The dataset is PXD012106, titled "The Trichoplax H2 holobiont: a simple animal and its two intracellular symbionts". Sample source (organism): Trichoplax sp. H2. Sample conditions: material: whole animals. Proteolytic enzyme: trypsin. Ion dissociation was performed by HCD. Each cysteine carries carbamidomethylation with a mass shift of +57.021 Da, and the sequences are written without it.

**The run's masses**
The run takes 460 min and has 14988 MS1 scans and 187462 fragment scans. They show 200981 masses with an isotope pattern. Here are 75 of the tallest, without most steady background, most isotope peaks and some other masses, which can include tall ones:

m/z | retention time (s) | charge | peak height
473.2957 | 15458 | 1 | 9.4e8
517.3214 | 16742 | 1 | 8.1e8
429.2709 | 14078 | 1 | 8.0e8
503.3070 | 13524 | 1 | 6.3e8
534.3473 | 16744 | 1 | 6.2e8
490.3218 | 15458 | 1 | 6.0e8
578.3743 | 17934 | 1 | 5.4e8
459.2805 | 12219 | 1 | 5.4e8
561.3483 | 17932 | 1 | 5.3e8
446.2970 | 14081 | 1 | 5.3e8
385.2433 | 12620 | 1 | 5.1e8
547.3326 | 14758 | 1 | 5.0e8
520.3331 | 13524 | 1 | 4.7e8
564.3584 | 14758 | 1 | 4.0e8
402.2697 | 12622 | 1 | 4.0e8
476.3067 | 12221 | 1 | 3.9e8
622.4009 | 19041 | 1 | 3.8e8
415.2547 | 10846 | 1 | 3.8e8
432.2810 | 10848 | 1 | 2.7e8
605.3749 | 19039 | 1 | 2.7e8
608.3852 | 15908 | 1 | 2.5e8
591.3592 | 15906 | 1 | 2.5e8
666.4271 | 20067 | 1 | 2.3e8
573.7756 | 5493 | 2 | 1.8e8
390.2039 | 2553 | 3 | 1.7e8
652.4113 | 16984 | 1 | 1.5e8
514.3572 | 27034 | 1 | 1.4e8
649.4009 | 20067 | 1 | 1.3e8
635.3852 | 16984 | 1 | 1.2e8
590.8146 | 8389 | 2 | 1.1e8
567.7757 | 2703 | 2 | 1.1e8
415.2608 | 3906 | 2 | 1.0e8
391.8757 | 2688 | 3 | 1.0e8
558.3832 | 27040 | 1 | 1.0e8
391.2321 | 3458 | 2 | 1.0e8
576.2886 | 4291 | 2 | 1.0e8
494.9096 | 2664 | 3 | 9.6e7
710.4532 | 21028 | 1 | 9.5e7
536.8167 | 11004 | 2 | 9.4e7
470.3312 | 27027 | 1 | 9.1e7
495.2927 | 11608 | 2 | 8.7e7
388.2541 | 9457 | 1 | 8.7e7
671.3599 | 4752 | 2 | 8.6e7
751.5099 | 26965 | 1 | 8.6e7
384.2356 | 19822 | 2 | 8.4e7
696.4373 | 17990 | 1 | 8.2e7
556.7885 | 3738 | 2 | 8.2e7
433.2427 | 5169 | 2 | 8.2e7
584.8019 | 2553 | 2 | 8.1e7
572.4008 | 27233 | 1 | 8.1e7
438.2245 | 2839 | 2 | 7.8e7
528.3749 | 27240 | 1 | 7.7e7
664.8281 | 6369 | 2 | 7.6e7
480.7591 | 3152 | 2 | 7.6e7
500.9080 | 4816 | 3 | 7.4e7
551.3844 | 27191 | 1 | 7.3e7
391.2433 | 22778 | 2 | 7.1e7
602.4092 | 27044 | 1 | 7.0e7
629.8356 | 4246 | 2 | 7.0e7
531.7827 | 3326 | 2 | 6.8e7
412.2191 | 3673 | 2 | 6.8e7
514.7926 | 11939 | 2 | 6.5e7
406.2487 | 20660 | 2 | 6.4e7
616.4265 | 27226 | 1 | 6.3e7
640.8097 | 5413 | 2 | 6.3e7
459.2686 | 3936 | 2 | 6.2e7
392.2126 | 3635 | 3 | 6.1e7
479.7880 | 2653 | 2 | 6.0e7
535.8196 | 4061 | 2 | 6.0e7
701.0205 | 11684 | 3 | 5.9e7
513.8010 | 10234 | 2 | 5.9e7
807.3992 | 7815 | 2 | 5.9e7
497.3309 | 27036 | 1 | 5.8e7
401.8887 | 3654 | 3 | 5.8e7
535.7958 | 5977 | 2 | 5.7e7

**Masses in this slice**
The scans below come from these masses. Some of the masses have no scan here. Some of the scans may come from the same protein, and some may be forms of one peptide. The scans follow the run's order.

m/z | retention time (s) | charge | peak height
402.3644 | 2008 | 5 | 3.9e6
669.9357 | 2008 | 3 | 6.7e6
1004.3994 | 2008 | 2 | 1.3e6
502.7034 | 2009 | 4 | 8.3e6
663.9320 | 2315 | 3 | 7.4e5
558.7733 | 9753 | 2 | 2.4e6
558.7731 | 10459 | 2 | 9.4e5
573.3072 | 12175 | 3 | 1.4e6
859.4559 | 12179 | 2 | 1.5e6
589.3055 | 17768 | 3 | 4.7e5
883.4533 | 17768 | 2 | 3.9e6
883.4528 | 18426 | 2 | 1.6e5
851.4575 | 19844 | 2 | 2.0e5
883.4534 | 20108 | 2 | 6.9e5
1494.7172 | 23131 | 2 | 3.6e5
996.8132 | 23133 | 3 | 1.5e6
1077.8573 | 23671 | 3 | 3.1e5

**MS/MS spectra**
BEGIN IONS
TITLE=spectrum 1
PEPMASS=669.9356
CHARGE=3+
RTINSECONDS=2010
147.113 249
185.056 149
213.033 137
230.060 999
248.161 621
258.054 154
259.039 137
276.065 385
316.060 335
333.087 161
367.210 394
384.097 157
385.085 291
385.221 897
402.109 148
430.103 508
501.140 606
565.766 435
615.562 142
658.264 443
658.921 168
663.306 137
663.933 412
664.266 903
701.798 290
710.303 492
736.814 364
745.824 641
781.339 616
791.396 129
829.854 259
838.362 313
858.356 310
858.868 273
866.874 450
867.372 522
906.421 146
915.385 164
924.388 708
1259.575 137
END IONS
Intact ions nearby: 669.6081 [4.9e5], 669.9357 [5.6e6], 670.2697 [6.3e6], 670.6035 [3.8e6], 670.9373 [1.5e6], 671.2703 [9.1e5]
Fragment assignments:
mz,ion
147.113,y1
248.161,y2
385.221,y3
663.306,y5
565.766,y9 2+
1259.575,y10
710.303,y11 2+
745.824,y12 2+
781.339,y13 2+
838.362,y14 2+
866.874,y15 2+
924.388,y16 2+
276.065,b2
333.087,b3
367.210,y3-H2O
736.814,y12-H2O 2+
829.854,y14-NH3 2+
858.356,y15-NH3 2+
915.385,y16-H2O 2+
258.054,b2-H2O
259.039,b2-NH3
316.060,b3-NH3
430.103,b4-NH3
501.140,b5-NH3
663.933,precursor-H2O 3+
664.266,precursor-NH3 3+
867.372,y15 2+ M+1
Peptide call: CN[+0.9840]GNAACESHDKYDHTK - 0.99
Source protein: Peptidase A1 domain-containing protein (TRIADDRAFT_36922, B3RK44, Trichoplax adhaerens)

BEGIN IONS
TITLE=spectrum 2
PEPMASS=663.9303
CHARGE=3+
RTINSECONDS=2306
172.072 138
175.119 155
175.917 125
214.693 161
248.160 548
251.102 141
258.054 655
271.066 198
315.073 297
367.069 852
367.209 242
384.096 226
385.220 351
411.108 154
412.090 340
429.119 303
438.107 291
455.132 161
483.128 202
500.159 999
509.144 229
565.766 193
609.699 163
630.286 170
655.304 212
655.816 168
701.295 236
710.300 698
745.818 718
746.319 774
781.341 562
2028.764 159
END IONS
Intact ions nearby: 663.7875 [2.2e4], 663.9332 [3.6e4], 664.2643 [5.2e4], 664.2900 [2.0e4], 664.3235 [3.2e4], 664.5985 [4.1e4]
Against scan 1, this peptide measures about 18.02 Da lighter. Recurring here: that scan's y2, y3, y9 2+, y11 2+, y12 2+ and y13 2+. Shifted by that mass: that scan's b2 to 258.054, b3 to 315.073.
Fragment assignments:
mz,ion
248.160,y2
385.220,y3
565.766,y9 2+
630.286,y10 2+
710.300,y11 2+
745.818,y12 2+
781.341,y13 2+
258.054,b2
315.073,b3
429.119,b4
500.159,b5
367.209,y3-H2O
701.295,y11-H2O 2+
411.108,b4-H2O
412.090,b4-NH3
483.128,b5-NH3
172.072,int(GN)
746.319,y12 2+ M+1
Peptide call: CN[-17.0265]GNAACESHDKYDHTK - 0.65 / CNGN[-17.0265]AACESHDKYDHTK - 0.10 / anything else - 0.25
Same sequence; the site is what is uncertain.
Source protein: Peptidase A1 domain-containing protein (TRIADDRAFT_36922, B3RK44, Trichoplax adhaerens), if the peptide is right

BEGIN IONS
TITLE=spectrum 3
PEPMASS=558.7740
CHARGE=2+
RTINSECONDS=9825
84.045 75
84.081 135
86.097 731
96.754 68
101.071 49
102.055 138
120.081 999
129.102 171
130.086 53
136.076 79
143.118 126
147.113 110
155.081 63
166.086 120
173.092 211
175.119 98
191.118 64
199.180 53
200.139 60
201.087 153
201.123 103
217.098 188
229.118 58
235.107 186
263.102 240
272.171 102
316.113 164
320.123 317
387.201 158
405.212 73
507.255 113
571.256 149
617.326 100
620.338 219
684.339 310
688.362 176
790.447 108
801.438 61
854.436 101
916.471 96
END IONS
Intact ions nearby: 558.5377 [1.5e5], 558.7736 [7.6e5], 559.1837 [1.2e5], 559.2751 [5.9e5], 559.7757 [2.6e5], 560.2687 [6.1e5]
Fragment assignments:
mz,ion
147.113,y1
571.256,y5
684.339,y6
854.436,y8
263.102,b2
320.123,b3
129.102,y1-H2O
130.086,y1-NH3
507.255,y5-CH4SO
620.338,y6-CH4SO
790.447,y8-CH4SO
235.107,a2
84.081,imm K-NH3
86.097,imm L/I
120.081,imm F
136.076,imm Y
Peptide call: FDGILGM[+15.9949]GYK - 0.99
Source protein: Peptidase A1 domain-containing protein (TRIADDRAFT_36922, B3RK44, Trichoplax adhaerens)

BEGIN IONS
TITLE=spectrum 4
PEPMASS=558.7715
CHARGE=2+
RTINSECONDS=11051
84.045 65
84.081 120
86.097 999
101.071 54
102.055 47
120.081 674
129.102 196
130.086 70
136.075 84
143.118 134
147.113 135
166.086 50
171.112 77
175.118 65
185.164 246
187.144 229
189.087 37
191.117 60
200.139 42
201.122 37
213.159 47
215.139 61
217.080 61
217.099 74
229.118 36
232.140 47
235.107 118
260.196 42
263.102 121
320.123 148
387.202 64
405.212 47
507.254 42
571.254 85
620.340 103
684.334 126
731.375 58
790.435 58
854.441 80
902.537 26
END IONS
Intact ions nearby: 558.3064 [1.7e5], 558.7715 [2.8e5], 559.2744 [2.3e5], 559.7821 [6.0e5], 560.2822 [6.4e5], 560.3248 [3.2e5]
Same precursor as scan 3, but 20 min later. The peaks in common include that scan's b2, b3, y1, y5, y6 and y8.
Fragment assignments:
mz,ion
147.113,y1
571.254,y5
684.334,y6
854.441,y8
263.102,b2
320.123,b3
129.102,y1-H2O
130.086,y1-NH3
507.254,y5-CH4SO
620.340,y6-CH4SO
235.107,a2
143.118,int(GI-CO)
171.112,int(GI)
84.081,imm K-NH3
86.097,imm L/I
120.081,imm F
136.075,imm Y
Peptide call: FDGILGM[+15.9949]GYK - 0.99
Source protein: Peptidase A1 domain-containing protein (TRIADDRAFT_36922, B3RK44, Trichoplax adhaerens)

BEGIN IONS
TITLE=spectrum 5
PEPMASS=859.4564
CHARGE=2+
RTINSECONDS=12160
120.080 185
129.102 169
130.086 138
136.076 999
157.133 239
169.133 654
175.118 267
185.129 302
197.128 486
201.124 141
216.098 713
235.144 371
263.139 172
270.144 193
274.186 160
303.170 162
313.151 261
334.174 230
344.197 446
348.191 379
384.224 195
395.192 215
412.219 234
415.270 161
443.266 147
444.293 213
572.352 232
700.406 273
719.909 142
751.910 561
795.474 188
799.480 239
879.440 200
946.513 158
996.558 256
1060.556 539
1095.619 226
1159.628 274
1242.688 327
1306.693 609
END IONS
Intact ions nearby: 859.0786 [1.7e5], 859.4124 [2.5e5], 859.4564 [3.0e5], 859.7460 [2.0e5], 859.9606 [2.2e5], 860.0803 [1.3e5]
Fragment assignments:
mz,ion
175.118,y1
274.186,y2
444.293,y4
572.352,y5
700.406,y6
799.480,y7
946.513,y8
1060.556,y9
1159.628,y10
1306.693,y11
751.910,y13 2+
216.098,b2
313.151,b3
412.219,b4
996.558,y9-CH4SO
1095.619,y10-CH4SO
1242.688,y11-CH4SO
719.909,y13-CH4SO 2+
395.192,b4-NH3
384.224,a4
169.133,int(PV-CO)
197.128,int(PV)
344.197,int(PVF)
443.266,int(PVFV)
120.080,imm F
Peptide call: TNPVFVNM[+15.9949]VQQGLVR - 0.99
Source protein: Peptidase A1 domain-containing protein (TRIADDRAFT_36922, B3RK44, Trichoplax adhaerens)

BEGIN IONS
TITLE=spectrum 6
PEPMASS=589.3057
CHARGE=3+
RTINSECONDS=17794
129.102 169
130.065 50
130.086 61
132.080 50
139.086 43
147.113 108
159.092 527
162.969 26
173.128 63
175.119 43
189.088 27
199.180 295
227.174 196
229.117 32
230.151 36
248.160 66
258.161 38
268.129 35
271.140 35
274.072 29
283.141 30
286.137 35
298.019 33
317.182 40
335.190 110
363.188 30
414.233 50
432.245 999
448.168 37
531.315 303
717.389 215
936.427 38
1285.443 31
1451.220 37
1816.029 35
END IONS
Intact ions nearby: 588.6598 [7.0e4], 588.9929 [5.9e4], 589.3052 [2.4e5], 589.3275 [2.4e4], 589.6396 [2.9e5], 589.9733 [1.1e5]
Fragment assignments:
mz,ion
147.113,y1
248.160,y2
335.190,y3
432.245,y4
531.315,y5
717.389,y6
227.174,b2
936.427,b9
129.102,y1-H2O
130.086,y1-NH3
230.151,y2-H2O
317.182,y3-H2O
159.092,y3-H2O 2+
414.233,y4-H2O
199.180,a2
189.088,int(ST)
229.117,int(DL)
268.129,int(PST-H2O)
286.137,int(PST)
Peptide call: ILFDTGSSDLWVPSTK - 0.99
Source protein: Peptidase A1 domain-containing protein (TRIADDRAFT_36922, B3RK44, Trichoplax adhaerens)

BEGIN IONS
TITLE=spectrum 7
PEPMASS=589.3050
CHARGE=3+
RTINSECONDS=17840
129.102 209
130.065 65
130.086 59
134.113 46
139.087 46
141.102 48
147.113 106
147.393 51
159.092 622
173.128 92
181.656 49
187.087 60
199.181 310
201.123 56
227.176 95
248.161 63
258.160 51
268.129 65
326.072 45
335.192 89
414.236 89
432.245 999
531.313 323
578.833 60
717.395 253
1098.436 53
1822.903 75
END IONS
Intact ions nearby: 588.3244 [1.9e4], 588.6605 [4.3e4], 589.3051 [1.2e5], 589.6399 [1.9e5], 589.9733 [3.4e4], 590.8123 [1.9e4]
Same precursor as scan 6. The peaks in common include that scan's b2, y1, y2, y3, y4, y5 and y6.
Fragment assignments:
mz,ion
147.113,y1
248.161,y2
335.192,y3
432.245,y4
531.313,y5
717.395,y6
227.176,b2
129.102,y1-H2O
130.086,y1-NH3
159.092,y3-H2O 2+
414.236,y4-H2O
199.181,a2
Peptide call: ILFDTGSSDLWVPSTK - 0.90
Source protein: Peptidase A1 domain-containing protein (TRIADDRAFT_36922, B3RK44, Trichoplax adhaerens)

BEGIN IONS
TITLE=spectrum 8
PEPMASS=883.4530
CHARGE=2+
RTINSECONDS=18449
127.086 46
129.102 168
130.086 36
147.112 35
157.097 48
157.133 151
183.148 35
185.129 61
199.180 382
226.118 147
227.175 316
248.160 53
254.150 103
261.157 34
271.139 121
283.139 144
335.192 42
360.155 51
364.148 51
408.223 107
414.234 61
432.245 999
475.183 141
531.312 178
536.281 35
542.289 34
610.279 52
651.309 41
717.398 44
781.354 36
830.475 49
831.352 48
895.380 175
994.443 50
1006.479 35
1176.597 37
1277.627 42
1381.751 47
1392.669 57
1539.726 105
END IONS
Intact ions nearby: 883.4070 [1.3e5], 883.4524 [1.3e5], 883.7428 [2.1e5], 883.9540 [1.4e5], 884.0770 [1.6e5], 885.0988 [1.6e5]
Same neutral mass as scan 7, in a different charge state, but 10 min later. Shared peaks include scan 7's b2, y1, y2, y3, y4, y5 and y6.
Fragment assignments:
mz,ion
147.112,y1
248.160,y2
335.192,y3
432.245,y4
531.312,y5
717.398,y6
830.475,y7
1176.597,y11
1277.627,y12
1392.669,y13
1539.726,y14
227.175,b2
129.102,y1-H2O
130.086,y1-NH3
414.234,y4-H2O
199.180,a2
261.157,int(LF)
364.148,int(FDT)
Peptide call: ILFDTGSSDLWVPSTK - 0.99
Source protein: Peptidase A1 domain-containing protein (TRIADDRAFT_36922, B3RK44, Trichoplax adhaerens)

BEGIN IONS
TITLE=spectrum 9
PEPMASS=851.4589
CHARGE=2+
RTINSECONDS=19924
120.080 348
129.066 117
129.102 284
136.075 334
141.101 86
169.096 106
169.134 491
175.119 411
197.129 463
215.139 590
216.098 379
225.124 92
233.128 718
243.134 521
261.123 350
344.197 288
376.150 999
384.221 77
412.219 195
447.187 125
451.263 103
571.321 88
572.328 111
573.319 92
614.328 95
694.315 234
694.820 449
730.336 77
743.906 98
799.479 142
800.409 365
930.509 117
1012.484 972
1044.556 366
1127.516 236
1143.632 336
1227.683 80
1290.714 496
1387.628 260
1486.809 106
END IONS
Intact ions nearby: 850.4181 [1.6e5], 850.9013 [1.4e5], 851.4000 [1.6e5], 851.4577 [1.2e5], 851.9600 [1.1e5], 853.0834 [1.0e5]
Against scan 5, this peptide measures about 16.00 Da lighter. Shared peaks include that scan's b2, b4, y1 and y7. Shifted by that mass, divided by the ion's charge: scan 5's y8 to 930.509, y9 to 1044.556, y10 to 1143.632, y11 to 1290.714, y13 2+ to 743.906.
Fragment assignments:
mz,ion
175.119,y1
799.479,y7
930.509,y8
1044.556,y9
1143.632,y10
572.328,y10 2+
1290.714,y11
1486.809,y13
743.906,y13 2+
216.098,b2
412.219,b4
384.221,a4
344.197,int(PVF)
120.080,imm F
Peptide call: TNPVFVNMVQQGLVR - 0.99
Source protein: Peptidase A1 domain-containing protein (TRIADDRAFT_36922, B3RK44, Trichoplax adhaerens)

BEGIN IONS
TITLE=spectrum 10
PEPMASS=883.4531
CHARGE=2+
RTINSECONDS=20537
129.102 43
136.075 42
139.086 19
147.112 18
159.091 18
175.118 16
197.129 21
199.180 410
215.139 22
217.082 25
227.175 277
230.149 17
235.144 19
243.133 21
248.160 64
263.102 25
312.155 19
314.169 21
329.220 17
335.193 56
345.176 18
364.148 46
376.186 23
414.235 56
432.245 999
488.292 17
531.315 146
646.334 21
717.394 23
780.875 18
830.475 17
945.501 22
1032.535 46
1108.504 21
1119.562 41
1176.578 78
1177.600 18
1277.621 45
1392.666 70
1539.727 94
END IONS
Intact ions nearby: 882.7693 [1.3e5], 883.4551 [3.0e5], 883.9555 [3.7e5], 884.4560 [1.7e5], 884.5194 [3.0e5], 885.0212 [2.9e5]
The same precursor as scan 8, but 35 min later. Shared peaks include that scan's y4, y5, y6, y7, y11, y12, y13 and y14.
Fragment assignments:
mz,ion
147.112,y1
248.160,y2
335.193,y3
432.245,y4
531.315,y5
717.394,y6
830.475,y7
945.501,y8
1032.535,y9
1119.562,y10
1176.578,y11
1277.621,y12
1392.666,y13
1539.727,y14
227.175,b2
129.102,y1-H2O
230.149,y2-H2O
414.235,y4-H2O
199.180,a2
197.129,int(VP)
217.082,int(DT)
263.102,int(FD)
364.148,int(FDT)
376.186,int(LFD)
159.091,imm W
Peptide call: ILFDTGSSDLWVPSTK - 0.99
Source protein: Peptidase A1 domain-containing protein (TRIADDRAFT_36922, B3RK44, Trichoplax adhaerens)

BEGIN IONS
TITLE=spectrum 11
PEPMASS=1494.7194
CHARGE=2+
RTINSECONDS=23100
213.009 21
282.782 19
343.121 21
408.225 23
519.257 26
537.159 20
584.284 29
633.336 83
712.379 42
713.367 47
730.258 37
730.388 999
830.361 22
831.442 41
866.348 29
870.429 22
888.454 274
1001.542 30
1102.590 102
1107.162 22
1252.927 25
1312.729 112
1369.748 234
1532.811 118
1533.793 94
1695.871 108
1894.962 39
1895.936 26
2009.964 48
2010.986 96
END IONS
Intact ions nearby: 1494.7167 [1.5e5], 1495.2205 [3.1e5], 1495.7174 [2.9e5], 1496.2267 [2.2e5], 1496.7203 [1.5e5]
Fragment assignments:
mz,ion
408.225,y3
633.336,y5
730.388,y6
831.442,y7
888.454,y8
1001.542,y9
1102.590,y10
1312.729,y12
1369.748,y13
1532.811,y14
1695.871,y15
1894.962,y17
866.348,b8
519.257,y4-NH3
713.367,y6-NH3
584.284,int(PPQNF)
Peptide call: GDESLSNYLDAQYYGPITIGTPPQNFK - 0.99
Source protein: Peptidase A1 domain-containing protein (TRIADDRAFT_36922, B3RK44, Trichoplax adhaerens)

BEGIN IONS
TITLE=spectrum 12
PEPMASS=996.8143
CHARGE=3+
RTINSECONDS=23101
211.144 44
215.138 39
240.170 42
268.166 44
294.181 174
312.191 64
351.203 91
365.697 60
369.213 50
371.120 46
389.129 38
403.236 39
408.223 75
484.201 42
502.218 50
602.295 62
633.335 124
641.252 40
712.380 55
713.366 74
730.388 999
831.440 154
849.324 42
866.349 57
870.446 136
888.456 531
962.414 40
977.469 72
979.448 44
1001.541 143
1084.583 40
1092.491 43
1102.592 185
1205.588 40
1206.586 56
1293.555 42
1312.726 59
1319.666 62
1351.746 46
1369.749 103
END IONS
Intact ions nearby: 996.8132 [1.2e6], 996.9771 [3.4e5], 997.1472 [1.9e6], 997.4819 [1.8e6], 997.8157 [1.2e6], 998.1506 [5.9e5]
Same neutral mass as scan 11, at another charge and at about the same time. The peaks in common include scan 11's y5, y6, y7, y8, y9, y10, y12 and y13.
Fragment assignments:
mz,ion
294.181,y2
408.223,y3
633.335,y5
730.388,y6
365.697,y6 2+
831.440,y7
888.456,y8
1001.541,y9
1102.592,y10
1312.726,y12
1369.749,y13
389.129,b4
502.218,b5
866.349,b8
979.448,b9
1293.555,b12
713.366,y6-NH3
870.446,y8-H2O
1084.583,y10-H2O
1351.746,y13-H2O
371.120,b4-H2O
484.201,b5-H2O
849.324,b8-NH3
962.414,b9-NH3
211.144,int(PI)
215.138,int(IT)
268.166,int(GPI)
312.191,int(PIT)
369.213,int(GPIT)
Peptide call: GDESLSNYLDAQYYGPITIGTPPQNFK - 0.99
Source protein: Peptidase A1 domain-containing protein (TRIADDRAFT_36922, B3RK44, Trichoplax adhaerens)

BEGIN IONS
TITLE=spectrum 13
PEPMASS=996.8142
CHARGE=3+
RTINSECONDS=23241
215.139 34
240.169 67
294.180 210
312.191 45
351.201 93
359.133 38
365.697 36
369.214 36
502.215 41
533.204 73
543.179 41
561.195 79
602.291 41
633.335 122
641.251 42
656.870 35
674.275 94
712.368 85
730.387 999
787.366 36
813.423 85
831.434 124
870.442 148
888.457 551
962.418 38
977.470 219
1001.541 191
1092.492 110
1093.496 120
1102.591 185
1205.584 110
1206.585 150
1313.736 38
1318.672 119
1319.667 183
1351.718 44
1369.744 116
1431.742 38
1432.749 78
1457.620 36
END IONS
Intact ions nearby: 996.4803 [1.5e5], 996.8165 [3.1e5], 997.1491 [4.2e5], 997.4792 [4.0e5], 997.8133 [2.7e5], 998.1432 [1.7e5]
Same precursor as scan 12, but 2 min later. The peaks in common include scan 12's y5, y6, y6 2+, y7, y8, y9, y10 and y13.
Fragment assignments:
mz,ion
294.180,y2
633.335,y5
730.387,y6
365.697,y6 2+
831.434,y7
888.457,y8
1001.541,y9
1102.591,y10
656.870,y12 2+
1369.744,y13
502.215,b5
813.423,y7-H2O
870.442,y8-H2O
962.418,b9-NH3
215.139,int(IT)
312.191,int(PIT)
369.214,int(GPIT)
Peptide call: GDESLSNYLDAQYYGPITIGTPPQNFK - 0.90
Source protein: Peptidase A1 domain-containing protein (TRIADDRAFT_36922, B3RK44, Trichoplax adhaerens)

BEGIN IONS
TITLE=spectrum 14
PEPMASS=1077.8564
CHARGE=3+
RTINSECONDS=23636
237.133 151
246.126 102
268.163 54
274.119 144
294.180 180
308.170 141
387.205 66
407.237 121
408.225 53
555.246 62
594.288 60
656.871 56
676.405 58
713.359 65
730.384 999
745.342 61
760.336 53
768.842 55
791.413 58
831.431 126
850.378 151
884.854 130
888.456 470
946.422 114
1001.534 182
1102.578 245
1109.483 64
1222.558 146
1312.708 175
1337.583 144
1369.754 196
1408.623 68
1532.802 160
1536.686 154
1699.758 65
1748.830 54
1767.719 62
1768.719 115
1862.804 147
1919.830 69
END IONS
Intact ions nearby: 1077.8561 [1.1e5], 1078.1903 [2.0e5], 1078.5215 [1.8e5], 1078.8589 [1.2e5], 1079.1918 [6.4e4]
Against scan 11, the neutral mass is about 243.12 Da heavier. The peaks in common include scan 11's y6, y7, y8, y9, y10, y12, y13 and y14. Shifted by that mass: that scan's b8 to 1109.483 (b10 here).
Fragment assignments:
mz,ion
294.180,y2
408.225,y3
730.384,y6
831.431,y7
888.456,y8
1001.534,y9
1102.578,y10
1312.708,y12
656.871,y12 2+
1369.754,y13
1532.802,y14
745.342,b7
946.422,b9
1109.483,b10
555.246,b10 2+
1222.558,b11
1337.583,b12
1408.623,b13
1536.686,b14
768.842,b14 2+
1699.758,b15
850.378,b15 2+
1862.804,b16
1919.830,b17
713.359,y6-NH3
760.336,b14-NH3 2+
268.163,int(GPI)
Peptide call: SRGDESLSNYLDAQYYGPITIGTPPQNFK - 0.99
Source protein: Peptidase A1 domain-containing protein (TRIADDRAFT_36922, B3RK44, Trichoplax adhaerens)

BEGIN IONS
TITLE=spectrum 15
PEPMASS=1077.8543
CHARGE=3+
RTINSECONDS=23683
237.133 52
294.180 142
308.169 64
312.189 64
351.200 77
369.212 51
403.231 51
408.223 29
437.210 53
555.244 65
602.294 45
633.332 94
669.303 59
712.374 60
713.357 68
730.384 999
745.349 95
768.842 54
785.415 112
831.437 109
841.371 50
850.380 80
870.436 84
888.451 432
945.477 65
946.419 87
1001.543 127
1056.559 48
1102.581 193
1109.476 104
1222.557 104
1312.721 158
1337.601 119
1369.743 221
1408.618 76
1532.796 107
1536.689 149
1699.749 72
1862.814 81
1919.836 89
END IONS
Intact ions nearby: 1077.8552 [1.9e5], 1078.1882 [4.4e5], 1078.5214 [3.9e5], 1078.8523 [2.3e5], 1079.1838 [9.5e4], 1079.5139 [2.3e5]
The same precursor as scan 14. Shared peaks include scan 14's y6, y7, y8, y9, y10, y12, y13 and y14.
Fragment assignments:
mz,ion
294.180,y2
408.223,y3
633.332,y5
730.384,y6
831.437,y7
888.451,y8
1001.543,y9
1102.581,y10
1312.721,y12
1369.743,y13
1532.796,y14
745.349,b7
946.419,b9
1109.476,b10
555.244,b10 2+
1222.557,b11
1337.601,b12
669.303,b12 2+
1408.618,b13
1536.689,b14
768.842,b14 2+
1699.749,b15
850.380,b15 2+
1862.814,b16
1919.836,b17
713.357,y6-NH3
870.436,y8-H2O
841.371,b15-H2O 2+
312.189,int(PIT)
369.212,int(GPIT)
437.210,int(PPQN)
Peptide call: SRGDESLSNYLDAQYYGPITIGTPPQNFK - 0.99
Source protein: Peptidase A1 domain-containing protein (TRIADDRAFT_36922, B3RK44, Trichoplax adhaerens)

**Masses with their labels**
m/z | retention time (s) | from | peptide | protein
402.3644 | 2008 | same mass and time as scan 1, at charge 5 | CN[+0.9840]GNAACESHDKYDHTK | Peptidase A1 domain-containing protein (B3RK44)
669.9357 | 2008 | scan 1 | CN[+0.9840]GNAACESHDKYDHTK | Peptidase A1 domain-containing protein (B3RK44)
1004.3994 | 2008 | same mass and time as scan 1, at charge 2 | CN[+0.9840]GNAACESHDKYDHTK | Peptidase A1 domain-containing protein (B3RK44)
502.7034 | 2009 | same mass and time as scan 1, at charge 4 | CN[+0.9840]GNAACESHDKYDHTK | Peptidase A1 domain-containing protein (B3RK44)
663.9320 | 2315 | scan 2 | CN[-17.0265]GNAACESHDKYDHTK (uncertain) | Peptidase A1 domain-containing protein (B3RK44), if the peptide is right
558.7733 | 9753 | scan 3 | FDGILGM[+15.9949]GYK | Peptidase A1 domain-containing protein (B3RK44)
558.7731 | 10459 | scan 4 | FDGILGM[+15.9949]GYK | Peptidase A1 domain-containing protein (B3RK44)
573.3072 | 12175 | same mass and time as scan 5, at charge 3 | TNPVFVNM[+15.9949]VQQGLVR | Peptidase A1 domain-containing protein (B3RK44)
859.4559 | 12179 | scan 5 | TNPVFVNM[+15.9949]VQQGLVR | Peptidase A1 domain-containing protein (B3RK44)
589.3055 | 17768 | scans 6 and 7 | ILFDTGSSDLWVPSTK | Peptidase A1 domain-containing protein (B3RK44)
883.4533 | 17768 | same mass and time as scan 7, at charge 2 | ILFDTGSSDLWVPSTK | Peptidase A1 domain-containing protein (B3RK44)
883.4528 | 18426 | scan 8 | ILFDTGSSDLWVPSTK | Peptidase A1 domain-containing protein (B3RK44)
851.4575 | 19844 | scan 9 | TNPVFVNMVQQGLVR | Peptidase A1 domain-containing protein (B3RK44)
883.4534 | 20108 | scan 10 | ILFDTGSSDLWVPSTK | Peptidase A1 domain-containing protein (B3RK44)
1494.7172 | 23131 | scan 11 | GDESLSNYLDAQYYGPITIGTPPQNFK | Peptidase A1 domain-containing protein (B3RK44)
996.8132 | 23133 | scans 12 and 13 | GDESLSNYLDAQYYGPITIGTPPQNFK | Peptidase A1 domain-containing protein (B3RK44)
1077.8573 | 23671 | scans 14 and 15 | SRGDESLSNYLDAQYYGPITIGTPPQNFK | Peptidase A1 domain-containing protein (B3RK44)

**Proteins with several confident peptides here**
- Scans 1, 3, 4, 5, 6, 7, 8, 9, 10, 11, 12, 13, 14 and 15: 6 peptides of Peptidase A1 domain-containing protein (TRIADDRAFT_36922, B3RK44, Trichoplax adhaerens). These scans cover residues 53-114, 171-180 and 187-201 of its 383 residues. Scan 2 may belong here too.